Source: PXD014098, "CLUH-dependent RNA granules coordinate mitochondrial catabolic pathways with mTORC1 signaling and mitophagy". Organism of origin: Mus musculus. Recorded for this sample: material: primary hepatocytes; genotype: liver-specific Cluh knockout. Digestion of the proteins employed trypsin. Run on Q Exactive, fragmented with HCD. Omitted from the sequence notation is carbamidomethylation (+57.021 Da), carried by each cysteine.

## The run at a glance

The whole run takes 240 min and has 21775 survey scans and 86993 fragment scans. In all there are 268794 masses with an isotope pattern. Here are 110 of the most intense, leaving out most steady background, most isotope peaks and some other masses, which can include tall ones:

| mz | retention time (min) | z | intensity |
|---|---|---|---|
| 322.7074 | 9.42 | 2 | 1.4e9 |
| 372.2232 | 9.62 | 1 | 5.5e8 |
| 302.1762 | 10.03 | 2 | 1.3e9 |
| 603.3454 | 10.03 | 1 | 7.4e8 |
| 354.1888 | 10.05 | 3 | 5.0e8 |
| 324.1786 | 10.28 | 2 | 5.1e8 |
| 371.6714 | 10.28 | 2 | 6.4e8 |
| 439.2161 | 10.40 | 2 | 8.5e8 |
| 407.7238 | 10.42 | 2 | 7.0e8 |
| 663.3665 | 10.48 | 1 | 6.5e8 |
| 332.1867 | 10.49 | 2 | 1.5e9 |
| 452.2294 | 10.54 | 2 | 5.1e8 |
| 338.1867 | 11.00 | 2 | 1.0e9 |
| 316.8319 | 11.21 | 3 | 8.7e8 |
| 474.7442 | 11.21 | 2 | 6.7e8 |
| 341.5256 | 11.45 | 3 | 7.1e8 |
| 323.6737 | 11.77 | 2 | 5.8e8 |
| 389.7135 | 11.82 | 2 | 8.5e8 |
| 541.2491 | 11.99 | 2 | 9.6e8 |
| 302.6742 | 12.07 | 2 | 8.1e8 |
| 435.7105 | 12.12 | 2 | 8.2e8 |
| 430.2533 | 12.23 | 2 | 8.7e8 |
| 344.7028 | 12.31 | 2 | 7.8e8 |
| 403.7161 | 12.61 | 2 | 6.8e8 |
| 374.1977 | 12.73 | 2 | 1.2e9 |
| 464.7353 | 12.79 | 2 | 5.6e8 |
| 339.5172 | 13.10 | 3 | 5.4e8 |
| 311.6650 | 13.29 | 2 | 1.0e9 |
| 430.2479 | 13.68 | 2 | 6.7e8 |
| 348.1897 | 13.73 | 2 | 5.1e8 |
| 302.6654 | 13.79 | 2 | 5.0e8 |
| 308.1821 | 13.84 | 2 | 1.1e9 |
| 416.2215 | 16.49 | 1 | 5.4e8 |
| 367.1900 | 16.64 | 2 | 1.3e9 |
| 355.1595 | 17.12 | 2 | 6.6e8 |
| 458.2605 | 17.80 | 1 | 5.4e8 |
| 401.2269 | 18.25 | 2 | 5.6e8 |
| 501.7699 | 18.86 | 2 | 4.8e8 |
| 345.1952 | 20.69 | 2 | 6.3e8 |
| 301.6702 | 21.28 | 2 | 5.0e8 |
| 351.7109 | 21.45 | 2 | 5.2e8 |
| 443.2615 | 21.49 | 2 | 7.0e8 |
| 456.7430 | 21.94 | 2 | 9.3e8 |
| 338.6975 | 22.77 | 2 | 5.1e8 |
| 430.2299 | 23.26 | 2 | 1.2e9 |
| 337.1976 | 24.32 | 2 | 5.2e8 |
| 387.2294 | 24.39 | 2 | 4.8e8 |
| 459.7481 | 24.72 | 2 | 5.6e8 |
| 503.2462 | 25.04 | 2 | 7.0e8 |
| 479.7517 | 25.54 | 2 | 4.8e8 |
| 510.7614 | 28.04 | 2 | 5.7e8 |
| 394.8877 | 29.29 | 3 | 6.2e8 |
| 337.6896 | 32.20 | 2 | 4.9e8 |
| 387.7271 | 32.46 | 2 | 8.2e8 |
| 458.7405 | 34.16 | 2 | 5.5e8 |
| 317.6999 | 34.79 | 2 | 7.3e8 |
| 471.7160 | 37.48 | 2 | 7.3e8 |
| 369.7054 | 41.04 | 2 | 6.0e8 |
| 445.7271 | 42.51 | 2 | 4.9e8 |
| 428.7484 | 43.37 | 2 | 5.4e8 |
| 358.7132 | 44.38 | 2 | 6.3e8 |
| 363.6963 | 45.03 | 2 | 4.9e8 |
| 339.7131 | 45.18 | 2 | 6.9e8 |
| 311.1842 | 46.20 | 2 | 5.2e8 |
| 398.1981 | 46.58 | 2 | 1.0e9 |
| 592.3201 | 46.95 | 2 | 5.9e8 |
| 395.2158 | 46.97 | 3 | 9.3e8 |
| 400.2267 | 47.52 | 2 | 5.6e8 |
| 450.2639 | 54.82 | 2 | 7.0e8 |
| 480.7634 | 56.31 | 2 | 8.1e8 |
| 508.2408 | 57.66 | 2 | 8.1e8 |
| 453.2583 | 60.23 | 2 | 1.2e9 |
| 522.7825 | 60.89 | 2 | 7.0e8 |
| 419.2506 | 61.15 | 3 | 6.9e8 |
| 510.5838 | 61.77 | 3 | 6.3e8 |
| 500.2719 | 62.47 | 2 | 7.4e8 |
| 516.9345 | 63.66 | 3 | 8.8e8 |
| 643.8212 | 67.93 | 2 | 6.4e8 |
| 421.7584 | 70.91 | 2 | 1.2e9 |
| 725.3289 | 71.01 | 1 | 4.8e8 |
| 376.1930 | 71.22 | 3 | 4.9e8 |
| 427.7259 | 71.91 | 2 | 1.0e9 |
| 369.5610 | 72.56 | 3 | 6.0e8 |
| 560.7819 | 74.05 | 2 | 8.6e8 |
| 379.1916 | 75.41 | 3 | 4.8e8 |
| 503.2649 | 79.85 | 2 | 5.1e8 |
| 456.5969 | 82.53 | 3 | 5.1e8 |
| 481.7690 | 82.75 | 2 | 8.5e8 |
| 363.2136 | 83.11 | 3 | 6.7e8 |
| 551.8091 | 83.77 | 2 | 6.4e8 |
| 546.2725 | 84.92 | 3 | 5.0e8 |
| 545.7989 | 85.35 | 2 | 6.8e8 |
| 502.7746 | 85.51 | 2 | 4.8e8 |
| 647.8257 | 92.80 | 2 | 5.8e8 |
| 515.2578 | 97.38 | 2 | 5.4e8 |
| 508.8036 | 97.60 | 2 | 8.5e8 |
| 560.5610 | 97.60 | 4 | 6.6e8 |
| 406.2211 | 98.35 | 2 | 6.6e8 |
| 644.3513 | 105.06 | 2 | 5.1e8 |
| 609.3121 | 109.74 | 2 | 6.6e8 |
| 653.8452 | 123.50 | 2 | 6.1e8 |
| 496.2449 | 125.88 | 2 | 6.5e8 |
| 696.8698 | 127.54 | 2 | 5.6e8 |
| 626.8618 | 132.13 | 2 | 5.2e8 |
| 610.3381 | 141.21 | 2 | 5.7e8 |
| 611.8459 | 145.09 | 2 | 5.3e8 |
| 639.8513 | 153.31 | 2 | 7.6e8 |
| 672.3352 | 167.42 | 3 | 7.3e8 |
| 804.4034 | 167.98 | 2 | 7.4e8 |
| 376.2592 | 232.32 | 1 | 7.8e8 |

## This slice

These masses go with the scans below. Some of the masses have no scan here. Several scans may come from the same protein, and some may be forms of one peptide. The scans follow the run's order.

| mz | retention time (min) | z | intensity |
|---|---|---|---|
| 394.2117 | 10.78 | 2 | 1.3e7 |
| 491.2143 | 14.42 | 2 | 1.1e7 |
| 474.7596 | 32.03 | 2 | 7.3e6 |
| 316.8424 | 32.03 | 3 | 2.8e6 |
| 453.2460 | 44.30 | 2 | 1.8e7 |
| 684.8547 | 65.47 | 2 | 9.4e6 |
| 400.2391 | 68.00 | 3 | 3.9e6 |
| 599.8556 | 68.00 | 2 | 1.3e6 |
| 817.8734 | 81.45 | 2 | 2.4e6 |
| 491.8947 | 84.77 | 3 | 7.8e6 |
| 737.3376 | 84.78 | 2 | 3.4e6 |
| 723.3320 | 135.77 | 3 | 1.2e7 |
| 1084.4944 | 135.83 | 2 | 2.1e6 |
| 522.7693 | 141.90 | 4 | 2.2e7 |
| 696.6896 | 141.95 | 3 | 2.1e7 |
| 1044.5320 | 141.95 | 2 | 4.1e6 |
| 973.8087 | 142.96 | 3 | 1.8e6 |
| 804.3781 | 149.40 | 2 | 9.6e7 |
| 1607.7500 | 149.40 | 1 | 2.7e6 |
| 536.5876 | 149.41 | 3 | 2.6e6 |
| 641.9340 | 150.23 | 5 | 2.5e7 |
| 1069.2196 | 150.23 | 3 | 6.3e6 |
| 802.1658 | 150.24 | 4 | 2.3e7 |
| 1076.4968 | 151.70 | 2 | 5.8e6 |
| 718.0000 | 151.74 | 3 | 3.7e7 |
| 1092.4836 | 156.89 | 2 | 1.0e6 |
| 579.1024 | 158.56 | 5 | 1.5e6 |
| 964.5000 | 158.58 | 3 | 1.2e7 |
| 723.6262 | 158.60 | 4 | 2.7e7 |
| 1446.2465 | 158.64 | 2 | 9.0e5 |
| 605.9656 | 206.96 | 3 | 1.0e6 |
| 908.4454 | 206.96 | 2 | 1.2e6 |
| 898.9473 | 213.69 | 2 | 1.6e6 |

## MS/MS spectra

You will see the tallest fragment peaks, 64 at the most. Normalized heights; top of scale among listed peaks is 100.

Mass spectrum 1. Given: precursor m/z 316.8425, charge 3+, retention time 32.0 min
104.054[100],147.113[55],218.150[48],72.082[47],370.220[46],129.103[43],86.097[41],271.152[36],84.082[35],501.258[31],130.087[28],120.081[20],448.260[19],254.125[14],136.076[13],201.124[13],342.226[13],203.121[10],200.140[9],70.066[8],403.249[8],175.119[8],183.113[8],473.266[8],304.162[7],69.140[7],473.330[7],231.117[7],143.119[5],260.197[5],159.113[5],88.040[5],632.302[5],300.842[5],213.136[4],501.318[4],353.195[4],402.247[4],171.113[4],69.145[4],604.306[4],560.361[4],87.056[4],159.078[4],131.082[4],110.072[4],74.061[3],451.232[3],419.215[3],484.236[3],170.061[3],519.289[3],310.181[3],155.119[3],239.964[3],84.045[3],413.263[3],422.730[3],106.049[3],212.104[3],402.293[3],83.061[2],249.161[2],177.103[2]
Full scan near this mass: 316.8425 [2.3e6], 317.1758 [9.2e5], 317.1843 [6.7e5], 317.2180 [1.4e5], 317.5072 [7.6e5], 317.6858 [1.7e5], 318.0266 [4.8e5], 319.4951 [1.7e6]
Best match: NRVMMVAK
Match confidence: 99%
From: Protein disulfide-isomerase A3 (Pdia3, P27773)
Peak labels:
72.082  Imm-V
74.061  y1(2+)
84.082  Imm-K-NH3
87.056  a1
104.054  Imm-M
129.103  y1-H2O
130.087  y1-NH3
143.119  internal VA-CO
147.113  y1
159.113  y3(2+)
171.113  internal VA
177.103  b3-NH3(2+)
200.140  y2-H2O
201.124  y2-NH3
203.121  internal VM-CO
218.150  y2
231.117  internal VM
254.125  b2-NH3
271.152  b2
342.226  a3
353.195  b3-NH3
370.220  b3
448.260  y4
473.266  a4
484.236  b4-NH3
501.258  b4
604.306  a5
632.302  b5

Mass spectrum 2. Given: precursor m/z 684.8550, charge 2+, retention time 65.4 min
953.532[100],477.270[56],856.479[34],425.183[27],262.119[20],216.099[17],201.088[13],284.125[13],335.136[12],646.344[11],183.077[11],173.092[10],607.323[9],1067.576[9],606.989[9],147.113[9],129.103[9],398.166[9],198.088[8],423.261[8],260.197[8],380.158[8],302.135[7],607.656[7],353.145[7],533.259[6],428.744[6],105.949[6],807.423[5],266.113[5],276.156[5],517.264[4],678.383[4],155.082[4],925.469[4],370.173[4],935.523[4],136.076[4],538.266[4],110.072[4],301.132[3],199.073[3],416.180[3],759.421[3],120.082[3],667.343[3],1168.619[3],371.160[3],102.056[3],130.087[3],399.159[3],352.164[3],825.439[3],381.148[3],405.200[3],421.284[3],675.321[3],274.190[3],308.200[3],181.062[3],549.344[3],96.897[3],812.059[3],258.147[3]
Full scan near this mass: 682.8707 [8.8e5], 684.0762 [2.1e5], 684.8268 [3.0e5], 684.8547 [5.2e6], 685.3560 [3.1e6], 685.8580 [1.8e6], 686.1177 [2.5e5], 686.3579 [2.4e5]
Best match: EATNPPIIQEEK
Match confidence: 99%
From: Protein disulfide-isomerase A3 (Pdia3, P27773)
Peak labels:
102.056  a1
129.103  y1-H2O
130.087  y1-NH3
147.113  y1
173.092  a2
183.077  b2-H2O
198.088  internal TN-H2O
201.088  b2
216.099  internal TN
258.147  y2-H2O
276.156  y2
284.125  b3-H2O
302.135  b3
308.200  internal PPI
398.166  b4-H2O
405.200  y3
416.180  b4
421.284  internal PPII
428.744  y7(2+)
477.270  y8(2+)
533.259  y4
549.344  internal PPIIQ
646.344  y5
678.383  internal PPIIQE
759.421  y6
856.479  y7
935.523  y8-H2O
953.532  y8
1067.576  y9
1168.619  y10

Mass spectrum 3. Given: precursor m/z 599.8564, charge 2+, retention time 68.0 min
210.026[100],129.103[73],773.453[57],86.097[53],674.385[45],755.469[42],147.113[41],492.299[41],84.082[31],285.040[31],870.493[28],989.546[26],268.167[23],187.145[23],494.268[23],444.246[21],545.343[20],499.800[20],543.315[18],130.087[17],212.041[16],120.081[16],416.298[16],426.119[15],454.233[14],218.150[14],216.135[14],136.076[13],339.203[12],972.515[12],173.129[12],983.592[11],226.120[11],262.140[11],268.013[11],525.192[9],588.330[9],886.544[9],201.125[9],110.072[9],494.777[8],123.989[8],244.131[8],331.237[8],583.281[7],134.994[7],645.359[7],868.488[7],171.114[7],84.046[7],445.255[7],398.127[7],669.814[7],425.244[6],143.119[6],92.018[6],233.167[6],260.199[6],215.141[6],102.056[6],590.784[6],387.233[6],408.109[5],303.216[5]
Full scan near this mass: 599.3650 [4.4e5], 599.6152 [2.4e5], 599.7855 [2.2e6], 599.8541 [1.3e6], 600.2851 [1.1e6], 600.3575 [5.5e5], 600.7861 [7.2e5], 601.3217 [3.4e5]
Best match: LSKDPN(+0.98)IVIAK
Match confidence: 90%
From: Protein disulfide-isomerase A3 (Pdia3, P27773)
Peak labels:
84.082  Imm-K-NH3
86.097  Imm-L/I
129.103  y1-H2O
130.087  y1-NH3
147.113  y1
173.129  a2
201.125  b2
218.150  y2
331.237  y3
425.244  internal PN(+0.98)IV
444.246  b4
499.800  y9(2+)
543.315  y10(2+)
755.469  y7
868.488  b8
870.493  y8

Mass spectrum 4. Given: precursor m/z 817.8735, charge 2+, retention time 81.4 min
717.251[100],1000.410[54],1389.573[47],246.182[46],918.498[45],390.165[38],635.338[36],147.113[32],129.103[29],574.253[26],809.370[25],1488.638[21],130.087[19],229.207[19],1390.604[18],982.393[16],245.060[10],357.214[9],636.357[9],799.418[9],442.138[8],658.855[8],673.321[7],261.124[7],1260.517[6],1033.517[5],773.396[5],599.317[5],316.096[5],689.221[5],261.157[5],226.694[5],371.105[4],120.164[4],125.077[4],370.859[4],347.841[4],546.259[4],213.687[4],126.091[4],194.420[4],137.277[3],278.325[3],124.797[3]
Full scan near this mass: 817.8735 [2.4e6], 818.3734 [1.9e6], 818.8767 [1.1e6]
Best match: M(+15.99)D(-18.01)ATANDVPSPYEVK
Match confidence: 85%
From: Protein disulfide-isomerase A3 (Pdia3, P27773)
Peak labels:
129.103  y1-H2O
130.087  y1-NH3
147.113  y1
245.060  b2
246.182  y2
261.124  internal PY
316.096  b3
357.214  y3-H2O
390.165  internal PYE
574.253  internal PSPYE
635.338  y5
673.321  internal PSPYEV
717.251  b7
809.370  p-NH3(2+)
918.498  y8
982.393  b10-H2O
1000.410  b10
1033.517  y9
1260.517  b12
1389.573  b13
1488.638  b14

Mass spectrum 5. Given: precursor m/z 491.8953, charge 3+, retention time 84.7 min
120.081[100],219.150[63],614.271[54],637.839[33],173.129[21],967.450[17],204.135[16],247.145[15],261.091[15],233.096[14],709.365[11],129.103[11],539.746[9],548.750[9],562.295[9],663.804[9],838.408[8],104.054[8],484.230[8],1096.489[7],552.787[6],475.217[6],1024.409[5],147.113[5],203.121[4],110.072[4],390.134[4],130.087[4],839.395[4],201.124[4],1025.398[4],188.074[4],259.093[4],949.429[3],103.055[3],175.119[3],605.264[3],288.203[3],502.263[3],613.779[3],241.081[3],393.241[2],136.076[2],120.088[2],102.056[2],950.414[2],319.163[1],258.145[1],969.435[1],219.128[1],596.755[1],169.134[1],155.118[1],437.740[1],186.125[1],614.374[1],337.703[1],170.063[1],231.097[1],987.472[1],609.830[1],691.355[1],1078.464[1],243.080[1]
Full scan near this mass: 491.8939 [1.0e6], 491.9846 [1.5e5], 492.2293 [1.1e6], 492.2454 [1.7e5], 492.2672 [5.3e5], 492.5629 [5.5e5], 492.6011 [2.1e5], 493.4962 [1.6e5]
Best match: FVMQ(+0.98)EEFSRDGK
Match confidence: 99%
From: Protein disulfide-isomerase A3 (Pdia3, P27773)
Peak labels:
102.056  Imm-E
104.054  Imm-M
120.081  Imm-F
129.103  y1-H2O
130.087  y1-NH3
147.113  y1
186.125  y2-H2O
204.135  y2
219.150  a2
231.097  internal Q(+0.98)E-CO
233.096  internal MQ(+0.98)-CO
241.081  internal Q(+0.98)E-H2O
247.145  b2
259.093  internal Q(+0.98)E
261.091  internal MQ(+0.98)
319.163  y3
390.134  internal MQ(+0.98)E
484.230  y8(2+)
539.746  y9-H2O(2+)
548.750  y9(2+)
562.295  y5
605.264  y10-H2O(2+)
614.271  y10(2+)
663.804  y11(2+)
691.355  y6-H2O
709.365  y6
838.408  y7
967.450  y8
1096.489  y9

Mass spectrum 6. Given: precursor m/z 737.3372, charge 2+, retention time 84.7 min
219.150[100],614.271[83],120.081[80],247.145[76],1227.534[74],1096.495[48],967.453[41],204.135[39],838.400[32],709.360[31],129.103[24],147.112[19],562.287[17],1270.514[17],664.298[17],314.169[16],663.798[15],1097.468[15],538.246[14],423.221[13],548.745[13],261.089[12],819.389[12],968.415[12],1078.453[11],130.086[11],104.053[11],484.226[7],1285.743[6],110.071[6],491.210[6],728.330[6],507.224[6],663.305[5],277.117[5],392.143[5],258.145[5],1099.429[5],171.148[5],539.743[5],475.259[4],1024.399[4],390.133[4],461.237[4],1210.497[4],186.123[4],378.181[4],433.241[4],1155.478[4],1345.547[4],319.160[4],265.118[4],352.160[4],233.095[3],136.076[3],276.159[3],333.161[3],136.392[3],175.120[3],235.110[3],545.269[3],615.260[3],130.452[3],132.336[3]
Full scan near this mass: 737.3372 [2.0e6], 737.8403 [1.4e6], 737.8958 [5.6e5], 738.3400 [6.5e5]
The same neutral mass as scan 5, in a different charge state and at about the same time. Shared peaks include that scan's y6, y7, y8, y8(2+), y9, y9(2+), y10(2+) and y11(2+).
Best match: FVMQ(+0.98)EEFSRDGK
Match confidence: 99%
From: Protein disulfide-isomerase A3 (Pdia3, P27773)
Peak labels:
104.053  Imm-M
120.081  Imm-F
129.103  y1-H2O
130.086  y1-NH3
147.112  y1
186.123  y2-H2O
204.135  y2
219.150  a2
233.095  internal MQ(+0.98)-CO
247.145  b2
261.089  internal MQ(+0.98)
277.117  internal EF
319.160  y3
378.181  b3
390.133  internal MQ(+0.98)E
475.259  y4
484.226  y8(2+)
507.224  b4
539.743  y9-H2O(2+)
545.269  y5-NH3
548.745  y9(2+)
562.287  y5
614.271  y10(2+)
663.798  y11(2+)
664.298  b11(2+)
709.360  y6
728.330  p-H2O(2+)
838.400  y7
967.453  y8
1096.495  y9
1210.497  y10-NH3
1227.534  y10

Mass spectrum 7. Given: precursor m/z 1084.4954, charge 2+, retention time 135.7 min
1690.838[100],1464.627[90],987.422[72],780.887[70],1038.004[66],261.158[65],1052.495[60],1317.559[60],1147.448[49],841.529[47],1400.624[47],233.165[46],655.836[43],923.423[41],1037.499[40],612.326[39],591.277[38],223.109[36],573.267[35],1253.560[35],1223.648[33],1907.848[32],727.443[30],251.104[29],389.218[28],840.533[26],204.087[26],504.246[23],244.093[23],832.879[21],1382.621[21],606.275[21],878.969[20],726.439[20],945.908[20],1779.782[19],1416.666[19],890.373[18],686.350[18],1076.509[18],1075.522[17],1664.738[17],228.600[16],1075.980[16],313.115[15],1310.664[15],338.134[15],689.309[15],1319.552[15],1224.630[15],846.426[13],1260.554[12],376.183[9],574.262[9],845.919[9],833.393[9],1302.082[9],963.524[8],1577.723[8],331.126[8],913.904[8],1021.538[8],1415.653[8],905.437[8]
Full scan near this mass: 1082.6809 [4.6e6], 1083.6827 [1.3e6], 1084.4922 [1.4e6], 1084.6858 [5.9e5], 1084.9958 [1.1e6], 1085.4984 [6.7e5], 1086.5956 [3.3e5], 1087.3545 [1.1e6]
Best match: FIQDSIFGLCPHM(+15.99)TEDNK
Match confidence: 99%
From: Protein disulfide-isomerase A3 (Pdia3, P27773)
Peak labels:
233.165  a2
244.093  internal QD
261.158  b2
313.115  internal QDS-H2O
331.126  internal QDS
376.183  y3
389.218  b3
504.246  b4
573.267  b5-H2O
574.262  b5-NH3
591.277  b5
606.275  y5
686.350  b6-H2O
689.309  y6-CH4SO
832.879  y14(2+)
890.373  y7
923.423  y8-CH4SO
945.908  b16-NH3(2+)
987.422  y8
1021.538  b9
1052.495  p-CH4SO(2+)
1075.980  p-NH3(2+)
1147.448  y9
1253.560  y11-CH4SO
1260.554  y10
1317.559  y11
1400.624  y12-CH4SO
1415.653  b12
1464.627  y12
1577.723  y13
1664.738  y14
1779.782  y15
1907.848  b16

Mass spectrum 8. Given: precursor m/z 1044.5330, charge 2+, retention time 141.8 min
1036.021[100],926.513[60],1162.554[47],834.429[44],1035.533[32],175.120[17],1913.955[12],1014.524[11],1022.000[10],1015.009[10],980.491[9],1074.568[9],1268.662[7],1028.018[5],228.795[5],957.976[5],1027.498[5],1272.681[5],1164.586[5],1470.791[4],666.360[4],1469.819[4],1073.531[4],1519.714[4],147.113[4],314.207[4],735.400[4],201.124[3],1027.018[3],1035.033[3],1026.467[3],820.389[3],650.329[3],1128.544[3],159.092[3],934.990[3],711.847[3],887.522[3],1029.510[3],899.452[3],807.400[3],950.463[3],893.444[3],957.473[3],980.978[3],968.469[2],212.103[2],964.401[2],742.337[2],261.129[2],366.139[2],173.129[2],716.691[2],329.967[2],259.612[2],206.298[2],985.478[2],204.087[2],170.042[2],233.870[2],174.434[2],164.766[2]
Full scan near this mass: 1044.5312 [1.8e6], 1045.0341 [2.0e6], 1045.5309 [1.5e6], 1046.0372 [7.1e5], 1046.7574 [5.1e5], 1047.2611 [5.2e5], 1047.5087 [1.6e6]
Best match: KYEGGRELNDFISYLQR
Match confidence: 90%
From: Protein disulfide-isomerase A3 (Pdia3, P27773)
Peak labels:
173.129  internal IS-CO
175.120  y1
201.124  internal IS
666.360  y5
711.847  b12(2+)
820.389  b7
834.429  y14(2+)
893.444  b15(2+)
926.513  y7
957.473  b16(2+)
957.976  b16(2+) M+1
980.491  y16(2+)
1029.510  b9-H2O
1035.533  p-H2O(2+)
1036.021  p-NH3(2+)
1162.554  b10
1268.662  y10
1913.955  b16

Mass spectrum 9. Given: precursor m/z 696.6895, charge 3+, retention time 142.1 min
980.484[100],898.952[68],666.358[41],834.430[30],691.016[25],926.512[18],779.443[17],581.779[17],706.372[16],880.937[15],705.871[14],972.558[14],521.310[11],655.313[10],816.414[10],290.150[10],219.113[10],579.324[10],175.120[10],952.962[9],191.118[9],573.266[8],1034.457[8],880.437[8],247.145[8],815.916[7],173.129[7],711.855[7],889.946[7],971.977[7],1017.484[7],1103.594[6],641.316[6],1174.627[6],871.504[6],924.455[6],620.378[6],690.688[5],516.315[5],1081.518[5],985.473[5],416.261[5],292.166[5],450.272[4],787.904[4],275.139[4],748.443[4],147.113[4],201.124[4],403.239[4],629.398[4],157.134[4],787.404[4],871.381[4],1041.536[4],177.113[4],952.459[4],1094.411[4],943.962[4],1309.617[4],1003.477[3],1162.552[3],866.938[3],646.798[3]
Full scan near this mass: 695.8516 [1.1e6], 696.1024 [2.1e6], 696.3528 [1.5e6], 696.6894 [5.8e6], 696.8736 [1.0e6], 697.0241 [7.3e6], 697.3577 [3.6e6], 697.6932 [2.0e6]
The same neutral mass as scan 8, at another charge and at about the same time. Shared peaks include scan 8's b10, b12(2+), y1, y5, y7, y14(2+) and y16(2+).
Best match: KYEGGRELNDFISYLQR
Match confidence: 99%
From: Protein disulfide-isomerase A3 (Pdia3, P27773)
Peak labels:
173.129  internal IS-CO
175.120  y1
201.124  internal IS
275.139  b2-NH3
292.166  b2
416.261  y3
573.266  b10-NH3(2+)
579.324  y4
581.779  b10(2+)
646.798  b11-NH3(2+)
655.313  b11(2+)
666.358  y5
690.688  p-H2O(3+)
691.016  p-NH3(3+)
711.855  b12(2+)
779.443  y6
834.430  y14(2+)
889.946  y15-H2O(2+)
898.952  y15(2+)
926.512  y7
971.977  y16-NH3(2+)
980.484  y16(2+)
1041.536  y8
1162.552  b10
1309.617  b11

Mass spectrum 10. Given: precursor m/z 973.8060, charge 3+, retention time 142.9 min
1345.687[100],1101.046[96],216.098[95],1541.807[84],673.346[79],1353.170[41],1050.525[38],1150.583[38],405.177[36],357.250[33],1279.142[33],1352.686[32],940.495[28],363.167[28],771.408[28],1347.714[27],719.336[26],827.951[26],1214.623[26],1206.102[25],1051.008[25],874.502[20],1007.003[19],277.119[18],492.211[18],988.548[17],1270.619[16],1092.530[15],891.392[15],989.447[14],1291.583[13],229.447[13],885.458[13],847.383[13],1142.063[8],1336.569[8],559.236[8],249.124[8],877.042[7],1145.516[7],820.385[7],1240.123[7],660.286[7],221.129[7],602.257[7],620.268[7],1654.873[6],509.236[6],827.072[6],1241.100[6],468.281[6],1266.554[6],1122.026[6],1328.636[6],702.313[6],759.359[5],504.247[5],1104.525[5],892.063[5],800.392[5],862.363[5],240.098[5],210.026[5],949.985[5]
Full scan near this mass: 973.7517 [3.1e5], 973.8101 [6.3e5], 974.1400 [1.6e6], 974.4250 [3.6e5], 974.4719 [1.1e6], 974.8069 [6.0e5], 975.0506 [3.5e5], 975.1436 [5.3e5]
Best match: SQFEQVTSNEDLPVPMENPYKEPLK
Match confidence: 99%
From: Small ribosomal subunit protein bS18m (Mrps18c, Q8R2L5)
Peak labels:
216.098  b2
249.124  internal FE-CO
277.119  internal FE
357.250  y3
363.167  b3
405.177  internal QFE
468.281  y4-H2O
492.211  b4
504.247  internal FEQV
602.257  b5-H2O
620.268  b5
673.346  y11(2+)
702.313  b6-NH3
719.336  b6
771.408  y13(2+)
820.385  b7
827.951  y14(2+)
874.502  y7
885.458  y15(2+)
949.985  y16(2+)
988.548  y8
1007.003  y17(2+)
1050.525  y18(2+)
1092.530  y19-NH3(2+)
1101.046  y19(2+)
1142.063  y20-NH3(2+)
1150.583  y20(2+)
1206.102  y21-NH3(2+)
1270.619  y22-NH3(2+)
1279.142  y22(2+)
1345.687  y11
1541.807  y13

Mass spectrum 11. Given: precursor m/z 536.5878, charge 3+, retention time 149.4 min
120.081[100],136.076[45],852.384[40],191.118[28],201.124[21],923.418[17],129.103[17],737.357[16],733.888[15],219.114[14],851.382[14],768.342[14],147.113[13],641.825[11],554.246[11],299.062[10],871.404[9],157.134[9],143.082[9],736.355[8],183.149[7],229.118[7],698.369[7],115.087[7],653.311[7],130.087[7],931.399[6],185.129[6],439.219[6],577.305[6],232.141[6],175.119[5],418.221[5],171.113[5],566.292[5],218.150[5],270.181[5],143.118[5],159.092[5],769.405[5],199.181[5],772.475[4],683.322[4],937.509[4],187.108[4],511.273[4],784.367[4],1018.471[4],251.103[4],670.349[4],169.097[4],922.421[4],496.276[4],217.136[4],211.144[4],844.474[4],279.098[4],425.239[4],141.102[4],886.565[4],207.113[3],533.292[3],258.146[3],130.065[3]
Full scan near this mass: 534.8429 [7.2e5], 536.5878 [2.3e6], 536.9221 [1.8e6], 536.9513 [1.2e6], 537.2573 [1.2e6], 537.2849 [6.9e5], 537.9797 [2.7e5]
Best match: DLLTAYYDVDYEK
Match confidence: 99%
From: Protein disulfide-isomerase A3 (Pdia3, P27773)
Peak labels:
129.103  y1-H2O
130.087  y1-NH3
136.076  Imm-Y
147.113  y1
201.124  a2
229.118  b2
258.146  y2-H2O
425.239  b4-H2O
439.219  y3
496.276  b5-H2O
554.246  y4
653.311  y5
768.342  y6
931.399  y7
Probable second peptide in the scan: LGVLGFFSTGDQHAR/3 at m/z 535.61, with b2 171.113, y1 175.119, b3 270.181, y4 511.273, y6 683.322, y7 784.367, y8 871.404, y9 1018.471

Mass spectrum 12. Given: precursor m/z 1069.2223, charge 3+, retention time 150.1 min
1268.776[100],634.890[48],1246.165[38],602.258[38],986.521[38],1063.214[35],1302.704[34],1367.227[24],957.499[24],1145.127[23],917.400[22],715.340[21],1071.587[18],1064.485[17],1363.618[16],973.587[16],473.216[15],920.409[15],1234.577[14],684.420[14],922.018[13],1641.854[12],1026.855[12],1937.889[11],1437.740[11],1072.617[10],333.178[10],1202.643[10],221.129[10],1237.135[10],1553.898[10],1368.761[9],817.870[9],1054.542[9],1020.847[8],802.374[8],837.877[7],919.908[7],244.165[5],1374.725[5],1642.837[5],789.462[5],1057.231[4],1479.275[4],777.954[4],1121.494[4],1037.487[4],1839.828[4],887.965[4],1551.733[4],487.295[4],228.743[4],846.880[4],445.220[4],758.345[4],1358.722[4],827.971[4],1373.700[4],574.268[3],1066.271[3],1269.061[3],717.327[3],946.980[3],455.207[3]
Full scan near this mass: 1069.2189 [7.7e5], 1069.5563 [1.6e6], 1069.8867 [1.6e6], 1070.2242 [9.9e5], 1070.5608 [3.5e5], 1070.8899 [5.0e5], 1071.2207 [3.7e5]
Best match: TFSHELSDFGLESTTGEVPVVAIRTAKGEK
Match confidence: 99%
From: Protein disulfide-isomerase A3 (Pdia3, P27773)
Peak labels:
221.129  a2
333.178  y3
445.220  a4
455.207  b4-H2O
473.216  b4
487.295  y9(2+)
574.268  a5
602.258  b5
634.890  y12(2+)
684.420  y13(2+)
715.340  b6
789.462  y7
802.374  b7
817.870  b15-H2O(2+)
827.971  y16(2+)
917.400  b8
919.908  b17(2+)
920.409  b17(2+) M+1
922.018  y18(2+)
957.499  y27(3+)
973.587  y9
986.521  y28(3+)
1063.214  p-H2O(3+)
1064.485  b9
1071.587  y21(2+)
1121.494  b10
1145.127  y22(2+)
1202.643  y23(2+)
1234.577  b11
1237.135  y24-H2O(2+)
1246.165  y24(2+)
1268.776  y12
1302.704  y25(2+)
1358.722  y26-NH3(2+)
1363.618  b12
1367.227  y26(2+)
1479.275  y28(2+)
1553.898  y15
1937.889  b18

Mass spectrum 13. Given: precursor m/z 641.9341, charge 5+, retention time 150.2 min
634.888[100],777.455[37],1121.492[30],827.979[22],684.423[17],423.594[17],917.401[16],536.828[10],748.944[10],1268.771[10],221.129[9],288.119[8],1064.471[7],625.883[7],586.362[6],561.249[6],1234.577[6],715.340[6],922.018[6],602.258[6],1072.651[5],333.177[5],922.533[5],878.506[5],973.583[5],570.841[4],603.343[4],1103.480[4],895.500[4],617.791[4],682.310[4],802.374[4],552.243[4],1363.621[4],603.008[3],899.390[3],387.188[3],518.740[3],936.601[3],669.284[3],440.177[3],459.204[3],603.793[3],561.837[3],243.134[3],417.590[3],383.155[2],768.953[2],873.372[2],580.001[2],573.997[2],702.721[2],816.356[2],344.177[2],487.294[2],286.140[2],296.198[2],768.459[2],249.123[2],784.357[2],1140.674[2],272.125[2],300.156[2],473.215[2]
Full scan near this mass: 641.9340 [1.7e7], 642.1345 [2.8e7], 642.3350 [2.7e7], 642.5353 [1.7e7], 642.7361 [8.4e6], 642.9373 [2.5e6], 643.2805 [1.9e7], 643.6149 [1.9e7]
The same neutral mass as scan 12, in a different charge state and at about the same time. Shared peaks include scan 12's y3, y9, y9(2+), y12, y12(2+), y13(2+), y16(2+) and y18(2+).
Best match: TFSHELSDFGLESTTGEVPVVAIRTAKGEK
Match confidence: 99%
From: Protein disulfide-isomerase A3 (Pdia3, P27773)
Peak labels:
221.129  a2
243.134  internal EL
249.123  b2
286.140  internal GEV
288.119  internal TGE
296.198  internal VPV
300.156  internal GLE
333.177  y3
387.188  internal GLES
423.594  y12(3+)
459.204  b8(2+)
473.215  b4
487.294  y9(2+)
536.828  y10(2+)
552.243  b10-H2O(2+)
561.249  b10(2+)
586.362  y11(2+)
602.258  b5
617.791  b11(2+)
625.883  y12-H2O(2+)
634.888  y12(2+)
682.310  b12(2+)
684.423  y13(2+)
715.340  b6
748.944  y14(2+)
777.455  y15(2+)
784.357  b7-H2O
802.374  b7
827.979  y16(2+)
878.506  y17(2+)
899.390  b8-H2O
917.401  b8
922.018  y18(2+)
973.583  y9
1064.471  b9
1072.651  y10
1103.480  b10-H2O
1121.492  b10
1234.577  b11
1268.771  y12
1363.621  b12

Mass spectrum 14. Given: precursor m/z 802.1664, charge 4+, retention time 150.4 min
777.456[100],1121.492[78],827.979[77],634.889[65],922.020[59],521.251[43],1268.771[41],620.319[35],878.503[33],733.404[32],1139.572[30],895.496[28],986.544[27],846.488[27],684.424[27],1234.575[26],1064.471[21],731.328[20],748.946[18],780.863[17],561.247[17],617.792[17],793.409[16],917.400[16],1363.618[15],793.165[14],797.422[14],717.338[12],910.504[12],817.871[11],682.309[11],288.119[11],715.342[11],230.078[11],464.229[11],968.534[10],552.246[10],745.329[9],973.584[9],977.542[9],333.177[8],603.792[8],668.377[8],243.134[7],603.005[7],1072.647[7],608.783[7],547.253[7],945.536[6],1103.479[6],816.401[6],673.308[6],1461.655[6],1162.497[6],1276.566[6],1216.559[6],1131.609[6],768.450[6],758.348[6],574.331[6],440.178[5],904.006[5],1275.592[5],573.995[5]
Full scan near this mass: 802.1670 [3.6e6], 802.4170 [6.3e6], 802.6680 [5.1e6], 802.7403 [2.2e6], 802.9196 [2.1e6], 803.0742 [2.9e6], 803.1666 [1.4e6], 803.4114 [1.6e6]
The same neutral mass as scan 13, at another charge and at about the same time. The peaks in common include that scan's y12, y12(2+), y13(2+), y14(2+), y15(2+), y16(2+), y17(2+) and y18(2+).
Best match: TFSHELSDFGLESTTGEVPVVAIRTAKGEK
Match confidence: 99%
From: Protein disulfide-isomerase A3 (Pdia3, P27773)
Peak labels:
243.134  internal EL
288.119  internal TGE
333.177  y3
552.246  b10-H2O(2+)
561.247  b10(2+)
608.783  b11-H2O(2+)
617.792  b11(2+)
634.889  y12(2+)
673.308  b12-H2O(2+)
682.309  b12(2+)
684.424  y13(2+)
715.342  b6
748.946  y14(2+)
768.450  y15-H2O(2+)
777.456  y15(2+)
817.871  b15-H2O(2+)
827.979  y16(2+)
878.503  y17(2+)
917.400  b8
922.020  y18(2+)
973.584  y9
977.542  y19-H2O(2+)
986.544  y19(2+)
1064.471  b9
1072.647  y10
1103.479  b10-H2O
1121.492  b10
1216.559  b11-H2O
1234.575  b11
1268.771  y12
1363.618  b12
Probable second peptide in the scan: AMQDAEVSKSDIGEVILVGGMTR/3 at m/z 802.74, with y4 464.229, y5 521.251, y6 620.319, y7 733.404, y8 846.488, b12 1275.592, b14 1461.655

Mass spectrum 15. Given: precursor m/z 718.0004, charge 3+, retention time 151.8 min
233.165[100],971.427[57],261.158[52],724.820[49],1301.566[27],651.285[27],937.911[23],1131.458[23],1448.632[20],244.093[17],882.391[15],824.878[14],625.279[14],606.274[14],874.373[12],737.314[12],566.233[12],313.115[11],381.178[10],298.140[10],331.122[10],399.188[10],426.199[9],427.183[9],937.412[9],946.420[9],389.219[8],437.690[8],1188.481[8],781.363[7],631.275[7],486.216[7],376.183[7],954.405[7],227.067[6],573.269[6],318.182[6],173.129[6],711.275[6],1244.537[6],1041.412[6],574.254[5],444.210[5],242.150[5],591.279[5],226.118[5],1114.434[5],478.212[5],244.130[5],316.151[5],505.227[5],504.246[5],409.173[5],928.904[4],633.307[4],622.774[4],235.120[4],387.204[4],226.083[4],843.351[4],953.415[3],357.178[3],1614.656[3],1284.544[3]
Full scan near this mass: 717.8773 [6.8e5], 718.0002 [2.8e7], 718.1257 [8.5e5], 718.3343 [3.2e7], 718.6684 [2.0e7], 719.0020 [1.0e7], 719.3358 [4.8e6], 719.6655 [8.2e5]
Compared with scan 7, the neutral mass is about 16.00 Da lighter. The peaks in common include scan 7's b2, b3, b4, b5, y3 and y5. Shifted by that mass: that scan's y7 to 874.373, y8 to 971.427, y9 to 1131.458, y10 to 1244.537, y11 to 1301.566.
Best match: FIQDSIFGLCPHMTEDNK
Match confidence: 99%
From: Protein disulfide-isomerase A3 (Pdia3, P27773)
Peak labels:
233.165  a2
235.120  internal PH
242.150  internal IQ
244.093  internal QD
244.130  y2-NH3
261.158  b2
298.140  internal DSI-H2O
316.151  internal DSI
318.182  internal IFG
357.178  internal IQD
376.183  y3
389.219  b3
437.690  y7(2+)
444.210  internal IQDS
478.212  internal FGLC
486.216  y8(2+)
504.246  b4
505.227  y4
566.233  y9(2+)
573.269  b5-H2O
574.254  b5-NH3
591.279  b5
606.274  y5
622.774  y10(2+)
651.285  y11(2+)
711.275  internal PHMTED
724.820  y12(2+)
737.314  y6
781.363  y13(2+)
824.878  y14(2+)
874.373  y7
882.391  y15(2+)
937.412  b16-H2O(2+)
937.911  b16-NH3(2+)
946.420  b16(2+)
953.415  y8-H2O
954.405  y8-NH3
971.427  y8
1114.434  y9-NH3
1131.458  y9
1244.537  y10
1284.544  y11-NH3
1301.566  y11
1448.632  y12

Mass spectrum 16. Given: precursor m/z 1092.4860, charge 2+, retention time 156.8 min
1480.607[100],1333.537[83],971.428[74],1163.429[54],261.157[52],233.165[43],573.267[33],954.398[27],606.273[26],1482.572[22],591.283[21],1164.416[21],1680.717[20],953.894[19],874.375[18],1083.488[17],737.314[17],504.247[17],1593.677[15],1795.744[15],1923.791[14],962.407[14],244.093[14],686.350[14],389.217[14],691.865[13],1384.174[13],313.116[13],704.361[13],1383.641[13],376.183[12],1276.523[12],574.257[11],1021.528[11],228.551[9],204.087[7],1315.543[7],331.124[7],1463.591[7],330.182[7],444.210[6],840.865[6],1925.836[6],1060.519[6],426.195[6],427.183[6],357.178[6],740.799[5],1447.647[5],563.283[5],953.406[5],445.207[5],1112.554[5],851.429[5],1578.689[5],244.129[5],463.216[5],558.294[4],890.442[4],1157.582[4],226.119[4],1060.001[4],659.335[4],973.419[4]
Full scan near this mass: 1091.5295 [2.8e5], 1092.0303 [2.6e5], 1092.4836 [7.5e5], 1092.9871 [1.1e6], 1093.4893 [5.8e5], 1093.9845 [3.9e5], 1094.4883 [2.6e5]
Best match: unknown

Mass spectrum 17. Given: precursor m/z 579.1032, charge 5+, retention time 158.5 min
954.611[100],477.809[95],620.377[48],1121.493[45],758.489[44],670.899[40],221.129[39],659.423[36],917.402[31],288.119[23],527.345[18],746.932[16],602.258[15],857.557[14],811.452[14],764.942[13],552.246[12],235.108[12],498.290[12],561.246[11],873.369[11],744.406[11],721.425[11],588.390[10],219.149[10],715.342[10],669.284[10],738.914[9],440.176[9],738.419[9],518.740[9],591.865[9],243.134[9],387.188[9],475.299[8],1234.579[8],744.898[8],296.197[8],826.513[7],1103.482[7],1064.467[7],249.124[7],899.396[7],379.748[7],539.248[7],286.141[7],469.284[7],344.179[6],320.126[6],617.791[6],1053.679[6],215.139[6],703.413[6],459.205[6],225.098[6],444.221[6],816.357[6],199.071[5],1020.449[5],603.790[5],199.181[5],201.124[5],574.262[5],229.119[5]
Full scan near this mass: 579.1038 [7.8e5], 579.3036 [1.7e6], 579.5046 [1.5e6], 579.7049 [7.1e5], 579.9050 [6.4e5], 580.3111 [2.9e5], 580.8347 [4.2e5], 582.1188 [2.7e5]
Against scan 13, this peptide measures about 314.15 Da lighter. Recurring here: that scan's b6, b8, b8(2+), b9, b10, b10(2+), b11 and b11(2+). Moved by the same mass, divided by the ion's charge: scan 13's y9 to 659.423 (y6 here), y10 to 758.489 (y7 here), y10(2+) to 379.748 (y7(2+) here), y12 to 954.611 (y9 here), y12(2+) to 477.809 (y9(2+) here).
Best match: TFSHELSDFGLESTTGEVPVVAIRTAK
Match confidence: 99%
From: Protein disulfide-isomerase A3 (Pdia3, P27773)
Peak labels:
201.124  y2-NH3
215.139  internal EL-CO
221.129  a2
225.098  internal SH
229.119  internal EV
235.108  internal FS
243.134  internal EL
249.124  b2
286.141  internal GEV
288.119  internal TGE
296.197  internal VPV
320.126  internal DFG
379.748  y7(2+)
387.188  internal GLES
459.205  b8(2+)
475.299  y4
477.809  y9(2+)
527.345  y10(2+)
552.246  b10-H2O(2+)
561.246  b10(2+)
574.262  a5
591.865  y11(2+)
602.258  b5
617.791  b11(2+)
620.377  y12(2+)
659.423  y6
670.899  y13(2+)
715.342  b6
721.425  y14(2+)
758.489  y7
764.942  y15(2+)
857.557  y8
899.396  b8-H2O
917.402  b8
954.611  y9
1053.679  y10
1064.467  b9
1103.482  b10-H2O
1121.493  b10
1234.579  b11

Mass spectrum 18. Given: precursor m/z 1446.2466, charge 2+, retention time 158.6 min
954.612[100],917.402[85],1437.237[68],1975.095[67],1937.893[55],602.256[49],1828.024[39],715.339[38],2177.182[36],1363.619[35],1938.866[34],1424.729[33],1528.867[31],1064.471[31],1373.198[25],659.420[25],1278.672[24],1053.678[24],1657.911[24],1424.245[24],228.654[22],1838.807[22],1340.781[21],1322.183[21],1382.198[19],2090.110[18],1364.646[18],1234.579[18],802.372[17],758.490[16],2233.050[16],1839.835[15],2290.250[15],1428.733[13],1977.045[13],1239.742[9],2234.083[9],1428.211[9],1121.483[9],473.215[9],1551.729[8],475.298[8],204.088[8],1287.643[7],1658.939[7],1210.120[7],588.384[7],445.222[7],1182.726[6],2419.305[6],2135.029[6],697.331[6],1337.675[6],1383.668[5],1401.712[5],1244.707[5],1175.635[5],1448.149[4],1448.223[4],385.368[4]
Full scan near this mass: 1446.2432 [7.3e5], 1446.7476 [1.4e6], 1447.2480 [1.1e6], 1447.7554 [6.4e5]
Same neutral mass as scan 17, at another charge and at about the same time. Shared peaks include scan 17's b9, b10, b11, y4, y6, y7, y9 and y10.
Best match: TFSHELSDFGLESTTGEVPVVAIRTAK
Match confidence: 99%
From: Protein disulfide-isomerase A3 (Pdia3, P27773)
Peak labels:
445.222  a4
473.215  b4
475.298  y4
588.384  y5
602.256  b5
659.420  y6
697.331  b6-H2O
715.339  b6
758.490  y7
802.372  b7
917.402  b8
954.612  y9
1053.678  y10
1064.471  b9
1121.483  b10
1182.726  y11
1234.579  b11
1239.742  y12
1278.672  y24(2+)
1322.183  y25(2+)
1337.675  b25(2+)
1340.781  y13
1363.619  b12
1373.198  b26(2+)
1437.237  p-H2O(2+)
1528.867  y15
1657.911  y16
1828.024  y18
1838.807  b17
1937.893  b18
1975.095  y19
2090.110  y20
2177.182  y21
2233.050  b21
2290.250  y22
2419.305  y23

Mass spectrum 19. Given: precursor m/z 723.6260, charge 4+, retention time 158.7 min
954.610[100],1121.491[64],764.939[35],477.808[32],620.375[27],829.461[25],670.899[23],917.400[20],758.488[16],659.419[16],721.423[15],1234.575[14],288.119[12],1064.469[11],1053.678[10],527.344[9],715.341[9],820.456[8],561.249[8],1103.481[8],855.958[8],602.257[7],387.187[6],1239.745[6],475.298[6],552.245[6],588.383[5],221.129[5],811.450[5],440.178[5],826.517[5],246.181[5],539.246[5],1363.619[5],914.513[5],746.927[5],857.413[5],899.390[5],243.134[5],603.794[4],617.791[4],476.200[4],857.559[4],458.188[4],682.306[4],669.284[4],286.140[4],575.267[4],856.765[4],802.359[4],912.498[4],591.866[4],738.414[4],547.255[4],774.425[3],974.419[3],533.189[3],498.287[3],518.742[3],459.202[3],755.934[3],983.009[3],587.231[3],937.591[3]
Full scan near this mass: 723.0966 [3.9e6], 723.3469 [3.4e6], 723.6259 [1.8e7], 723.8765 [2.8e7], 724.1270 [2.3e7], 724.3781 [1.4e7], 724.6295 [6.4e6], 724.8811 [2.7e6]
Same neutral mass as scan 18, in a different charge state and at about the same time. Recurring here: scan 18's b12, y4, y5, y6, y7, y9, y10 and y12.
Best match: TFSHELSDFGLESTTGEVPVVAIRTAK
Match confidence: 99%
From: Protein disulfide-isomerase A3 (Pdia3, P27773)
Peak labels:
221.129  a2
243.134  internal EL
286.140  internal GEV
288.119  internal TGE
387.187  internal GLES
459.202  b8(2+)
475.298  y4
477.808  y9(2+)
527.344  y10(2+)
552.245  b10-H2O(2+)
561.249  b10(2+)
588.383  y5
591.866  y11(2+)
602.257  b5
617.791  b11(2+)
620.375  y12(2+)
659.419  y6
670.899  y13(2+)
682.306  b12(2+)
715.341  b6
721.423  y14(2+)
755.934  y15-H2O(2+)
758.488  y7
764.939  y15(2+)
820.456  y16-H2O(2+)
829.461  y16(2+)
857.559  y8
899.390  b8-H2O
914.513  y18(2+)
917.400  b8
937.591  y9-NH3
954.610  y9
1053.678  y10
1064.469  b9
1103.481  b10-H2O
1121.491  b10
1234.575  b11
1239.745  y12
1363.619  b12

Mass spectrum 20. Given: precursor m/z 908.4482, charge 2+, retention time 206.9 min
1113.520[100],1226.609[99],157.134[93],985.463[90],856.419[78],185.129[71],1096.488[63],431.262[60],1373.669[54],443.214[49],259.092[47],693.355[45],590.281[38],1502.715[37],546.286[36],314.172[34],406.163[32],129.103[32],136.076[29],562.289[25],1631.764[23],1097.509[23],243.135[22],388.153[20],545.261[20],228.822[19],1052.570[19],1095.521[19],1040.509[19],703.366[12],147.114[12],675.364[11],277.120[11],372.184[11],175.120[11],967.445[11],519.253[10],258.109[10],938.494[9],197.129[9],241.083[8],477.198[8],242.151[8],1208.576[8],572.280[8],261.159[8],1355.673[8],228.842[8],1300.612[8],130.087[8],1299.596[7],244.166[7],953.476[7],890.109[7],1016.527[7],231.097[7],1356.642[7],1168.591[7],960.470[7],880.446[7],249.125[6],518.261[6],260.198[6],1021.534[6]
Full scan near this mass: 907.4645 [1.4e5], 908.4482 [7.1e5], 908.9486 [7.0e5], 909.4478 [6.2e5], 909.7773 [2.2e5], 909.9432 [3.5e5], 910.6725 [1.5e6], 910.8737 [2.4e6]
Best match: ALEQ(+0.98)FLQEYFDGNLK
Match confidence: 99%
From: Protein disulfide-isomerase A3 (Pdia3, P27773)
Peak labels:
129.103  y1-H2O
130.087  y1-NH3
136.076  Imm-Y
147.114  y1
157.134  a2
185.129  b2
231.097  internal EQ(+0.98)-CO
241.083  internal EQ(+0.98)-H2O
242.151  internal LQ
243.135  internal LE
249.125  internal Q(+0.98)F-CO
258.109  internal QE
259.092  internal EQ(+0.98)
260.198  y2
261.159  internal FL
277.120  internal Q(+0.98)F
314.172  b3
388.153  internal EQ(+0.98)F-H2O
406.163  internal EQ(+0.98)F
431.262  y4
443.214  b4
518.261  internal Q(+0.98)FLQ
546.286  y5
562.289  a5
572.280  b5-H2O
590.281  b5
693.355  y6
703.366  b6
856.419  y7
960.470  b8
967.445  y8-H2O
985.463  y8
1095.521  y9-H2O
1096.488  y9-NH3
1113.520  y9
1226.609  y10
1355.673  y11-H2O
1356.642  y11-NH3
1373.669  y11
1502.715  y12
1631.764  y13

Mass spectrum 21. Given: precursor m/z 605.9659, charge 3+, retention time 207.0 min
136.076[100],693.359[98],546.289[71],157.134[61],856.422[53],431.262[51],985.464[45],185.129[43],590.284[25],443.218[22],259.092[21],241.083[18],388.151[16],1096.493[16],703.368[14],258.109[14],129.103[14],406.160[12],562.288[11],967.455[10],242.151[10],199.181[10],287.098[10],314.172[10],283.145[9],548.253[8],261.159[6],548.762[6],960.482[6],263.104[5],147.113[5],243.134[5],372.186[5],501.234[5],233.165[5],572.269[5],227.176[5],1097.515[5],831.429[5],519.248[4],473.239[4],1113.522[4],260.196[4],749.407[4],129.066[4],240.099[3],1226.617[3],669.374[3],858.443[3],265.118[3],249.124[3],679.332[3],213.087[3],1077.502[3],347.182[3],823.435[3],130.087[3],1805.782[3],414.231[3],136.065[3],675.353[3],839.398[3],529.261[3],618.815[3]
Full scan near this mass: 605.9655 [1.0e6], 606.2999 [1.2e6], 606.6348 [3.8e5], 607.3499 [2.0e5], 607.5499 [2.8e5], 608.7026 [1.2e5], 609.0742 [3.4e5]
Same neutral mass as scan 20, at another charge and at about the same time. Recurring here: that scan's y2, y4, y5, y6, y7, y8, y9 and y10.
Best match: ALEQ(+0.98)FLQEYFDGNLK
Match confidence: 99%
From: Protein disulfide-isomerase A3 (Pdia3, P27773)
Peak labels:
129.103  y1-H2O
130.087  y1-NH3
136.076  Imm-Y
147.113  y1
157.134  a2
185.129  b2
233.165  internal FL-CO
240.099  internal QE-H2O
241.083  internal EQ(+0.98)-H2O
242.151  internal LQ
243.134  internal LE
258.109  internal QE
259.092  internal EQ(+0.98)
260.196  y2
261.159  internal FL
263.104  internal FD
287.098  internal DGN
314.172  b3
347.182  y6(2+)
388.151  internal EQ(+0.98)F-H2O
406.160  internal EQ(+0.98)F
414.231  y4-NH3
431.262  y4
443.218  b4
519.248  internal LEQ(+0.98)F
529.261  y5-NH3
546.289  y5
562.288  a5
572.269  b5-H2O
590.284  b5
675.353  y6-H2O
693.359  y6
703.368  b6
831.429  b7
839.398  y7-NH3
856.422  y7
967.455  y8-H2O
985.464  y8
1096.493  y9-NH3
1113.522  y9
1226.617  y10

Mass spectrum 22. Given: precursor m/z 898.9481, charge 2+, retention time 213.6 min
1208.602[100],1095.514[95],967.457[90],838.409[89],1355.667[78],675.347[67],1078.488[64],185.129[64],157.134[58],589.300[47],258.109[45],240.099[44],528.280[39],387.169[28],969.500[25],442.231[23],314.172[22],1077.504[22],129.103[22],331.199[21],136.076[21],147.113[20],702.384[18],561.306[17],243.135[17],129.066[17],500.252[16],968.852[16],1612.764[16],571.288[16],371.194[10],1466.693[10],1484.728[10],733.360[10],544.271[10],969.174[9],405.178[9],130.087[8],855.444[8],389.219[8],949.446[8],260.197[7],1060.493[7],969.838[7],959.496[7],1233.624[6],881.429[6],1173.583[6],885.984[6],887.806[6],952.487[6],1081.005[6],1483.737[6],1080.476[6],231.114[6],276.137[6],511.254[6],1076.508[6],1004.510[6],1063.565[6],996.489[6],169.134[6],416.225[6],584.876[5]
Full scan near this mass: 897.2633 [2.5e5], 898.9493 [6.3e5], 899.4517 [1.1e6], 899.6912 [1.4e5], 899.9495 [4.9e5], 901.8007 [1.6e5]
Compared with scan 21, this peptide measures about 18.99 Da lighter. Shared peaks include that scan's b2, b3, y1 and y2.
Best match: ALEQFLQEYFD(-18.01)GNLK
Match confidence: 85%
From: Protein disulfide-isomerase A3 (Pdia3, P27773)
Peak labels:
129.103  y1-H2O
130.087  y1-NH3
136.076  Imm-Y
147.113  y1
157.134  a2
185.129  b2
240.099  internal EQ-H2O
243.135  internal LE
258.109  internal EQ
260.197  y2
276.137  internal QF
314.172  b3
371.194  internal LEQ
387.169  internal EQF-H2O
389.219  internal QFL
405.178  internal EQF
442.231  b4
511.254  y5-NH3
528.280  y5
561.306  a5
571.288  b5-H2O
589.300  b5
675.347  y6
702.384  b6
733.360  y12-H2O(2+)
838.409  y7
949.446  y8-H2O
967.457  y8
1077.504  y9-H2O
1078.488  y9-NH3
1095.514  y9
1208.602  y10
1355.667  y11
1466.693  y12-NH3
1483.737  y12
1484.728  y12 M+1
1612.764  y13

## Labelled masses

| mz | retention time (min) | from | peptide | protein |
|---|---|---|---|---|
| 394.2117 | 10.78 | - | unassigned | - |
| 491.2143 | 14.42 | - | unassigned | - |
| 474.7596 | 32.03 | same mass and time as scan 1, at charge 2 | NRVMMVAK | Pdia3 |
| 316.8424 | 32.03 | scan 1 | NRVMMVAK | Pdia3 |
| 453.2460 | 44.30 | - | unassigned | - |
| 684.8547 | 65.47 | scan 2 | EATNPPIIQEEK | Pdia3 |
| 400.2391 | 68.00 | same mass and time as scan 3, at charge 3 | LSKDPN(+0.98)IVIAK | Pdia3 |
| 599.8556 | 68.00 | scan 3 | LSKDPN(+0.98)IVIAK | Pdia3 |
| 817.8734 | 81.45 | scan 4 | M(+15.99)D(-18.01)ATANDVPSPYEVK | Pdia3 |
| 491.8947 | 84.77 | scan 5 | FVMQ(+0.98)EEFSRDGK | Pdia3 |
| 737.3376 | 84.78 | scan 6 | FVMQ(+0.98)EEFSRDGK | Pdia3 |
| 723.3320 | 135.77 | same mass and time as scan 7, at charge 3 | FIQDSIFGLCPHM(+15.99)TEDNK | Pdia3 |
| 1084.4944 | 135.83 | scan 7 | FIQDSIFGLCPHM(+15.99)TEDNK | Pdia3 |
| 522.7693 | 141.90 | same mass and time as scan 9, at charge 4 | KYEGGRELNDFISYLQR | Pdia3 |
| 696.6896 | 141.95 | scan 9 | KYEGGRELNDFISYLQR | Pdia3 |
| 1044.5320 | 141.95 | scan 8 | KYEGGRELNDFISYLQR | Pdia3 |
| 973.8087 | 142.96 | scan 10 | SQFEQVTSNEDLPVPMENPYKEPLK | Mrps18c |
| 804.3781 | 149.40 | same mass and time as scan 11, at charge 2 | DLLTAYYDVDYEK | Pdia3 |
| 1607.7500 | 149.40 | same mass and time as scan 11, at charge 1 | DLLTAYYDVDYEK | Pdia3 |
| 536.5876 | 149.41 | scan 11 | DLLTAYYDVDYEK | Pdia3 |
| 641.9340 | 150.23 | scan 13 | TFSHELSDFGLESTTGEVPVVAIRTAKGEK | Pdia3 |
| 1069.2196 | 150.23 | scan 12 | TFSHELSDFGLESTTGEVPVVAIRTAKGEK | Pdia3 |
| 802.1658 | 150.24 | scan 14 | TFSHELSDFGLESTTGEVPVVAIRTAKGEK | Pdia3 |
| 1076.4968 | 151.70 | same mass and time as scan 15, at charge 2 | FIQDSIFGLCPHMTEDNK | Pdia3 |
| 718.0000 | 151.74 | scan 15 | FIQDSIFGLCPHMTEDNK | Pdia3 |
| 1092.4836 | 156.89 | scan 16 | unassigned | - |
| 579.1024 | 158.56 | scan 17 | TFSHELSDFGLESTTGEVPVVAIRTAK | Pdia3 |
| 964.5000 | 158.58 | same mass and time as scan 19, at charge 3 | TFSHELSDFGLESTTGEVPVVAIRTAK | Pdia3 |
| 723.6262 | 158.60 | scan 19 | TFSHELSDFGLESTTGEVPVVAIRTAK | Pdia3 |
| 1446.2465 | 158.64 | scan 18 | TFSHELSDFGLESTTGEVPVVAIRTAK | Pdia3 |
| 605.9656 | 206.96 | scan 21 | ALEQ(+0.98)FLQEYFDGNLK | Pdia3 |
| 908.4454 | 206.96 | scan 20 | ALEQ(+0.98)FLQEYFDGNLK | Pdia3 |
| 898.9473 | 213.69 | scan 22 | ALEQFLQEYFD(-18.01)GNLK | Pdia3 |

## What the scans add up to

- Scans 1, 2, 3, 4, 5, 6, 7, 8, 9, 11, 12, 13, 14, 15, 17, 18, 19, 20, 21 and 22: 11 peptides of Protein disulfide-isomerase A3 (Pdia3, P27773). These scans cover residues 235-252, 259-271, 281-288, 306-362, 423-448 and 466-494 of its 505 residues.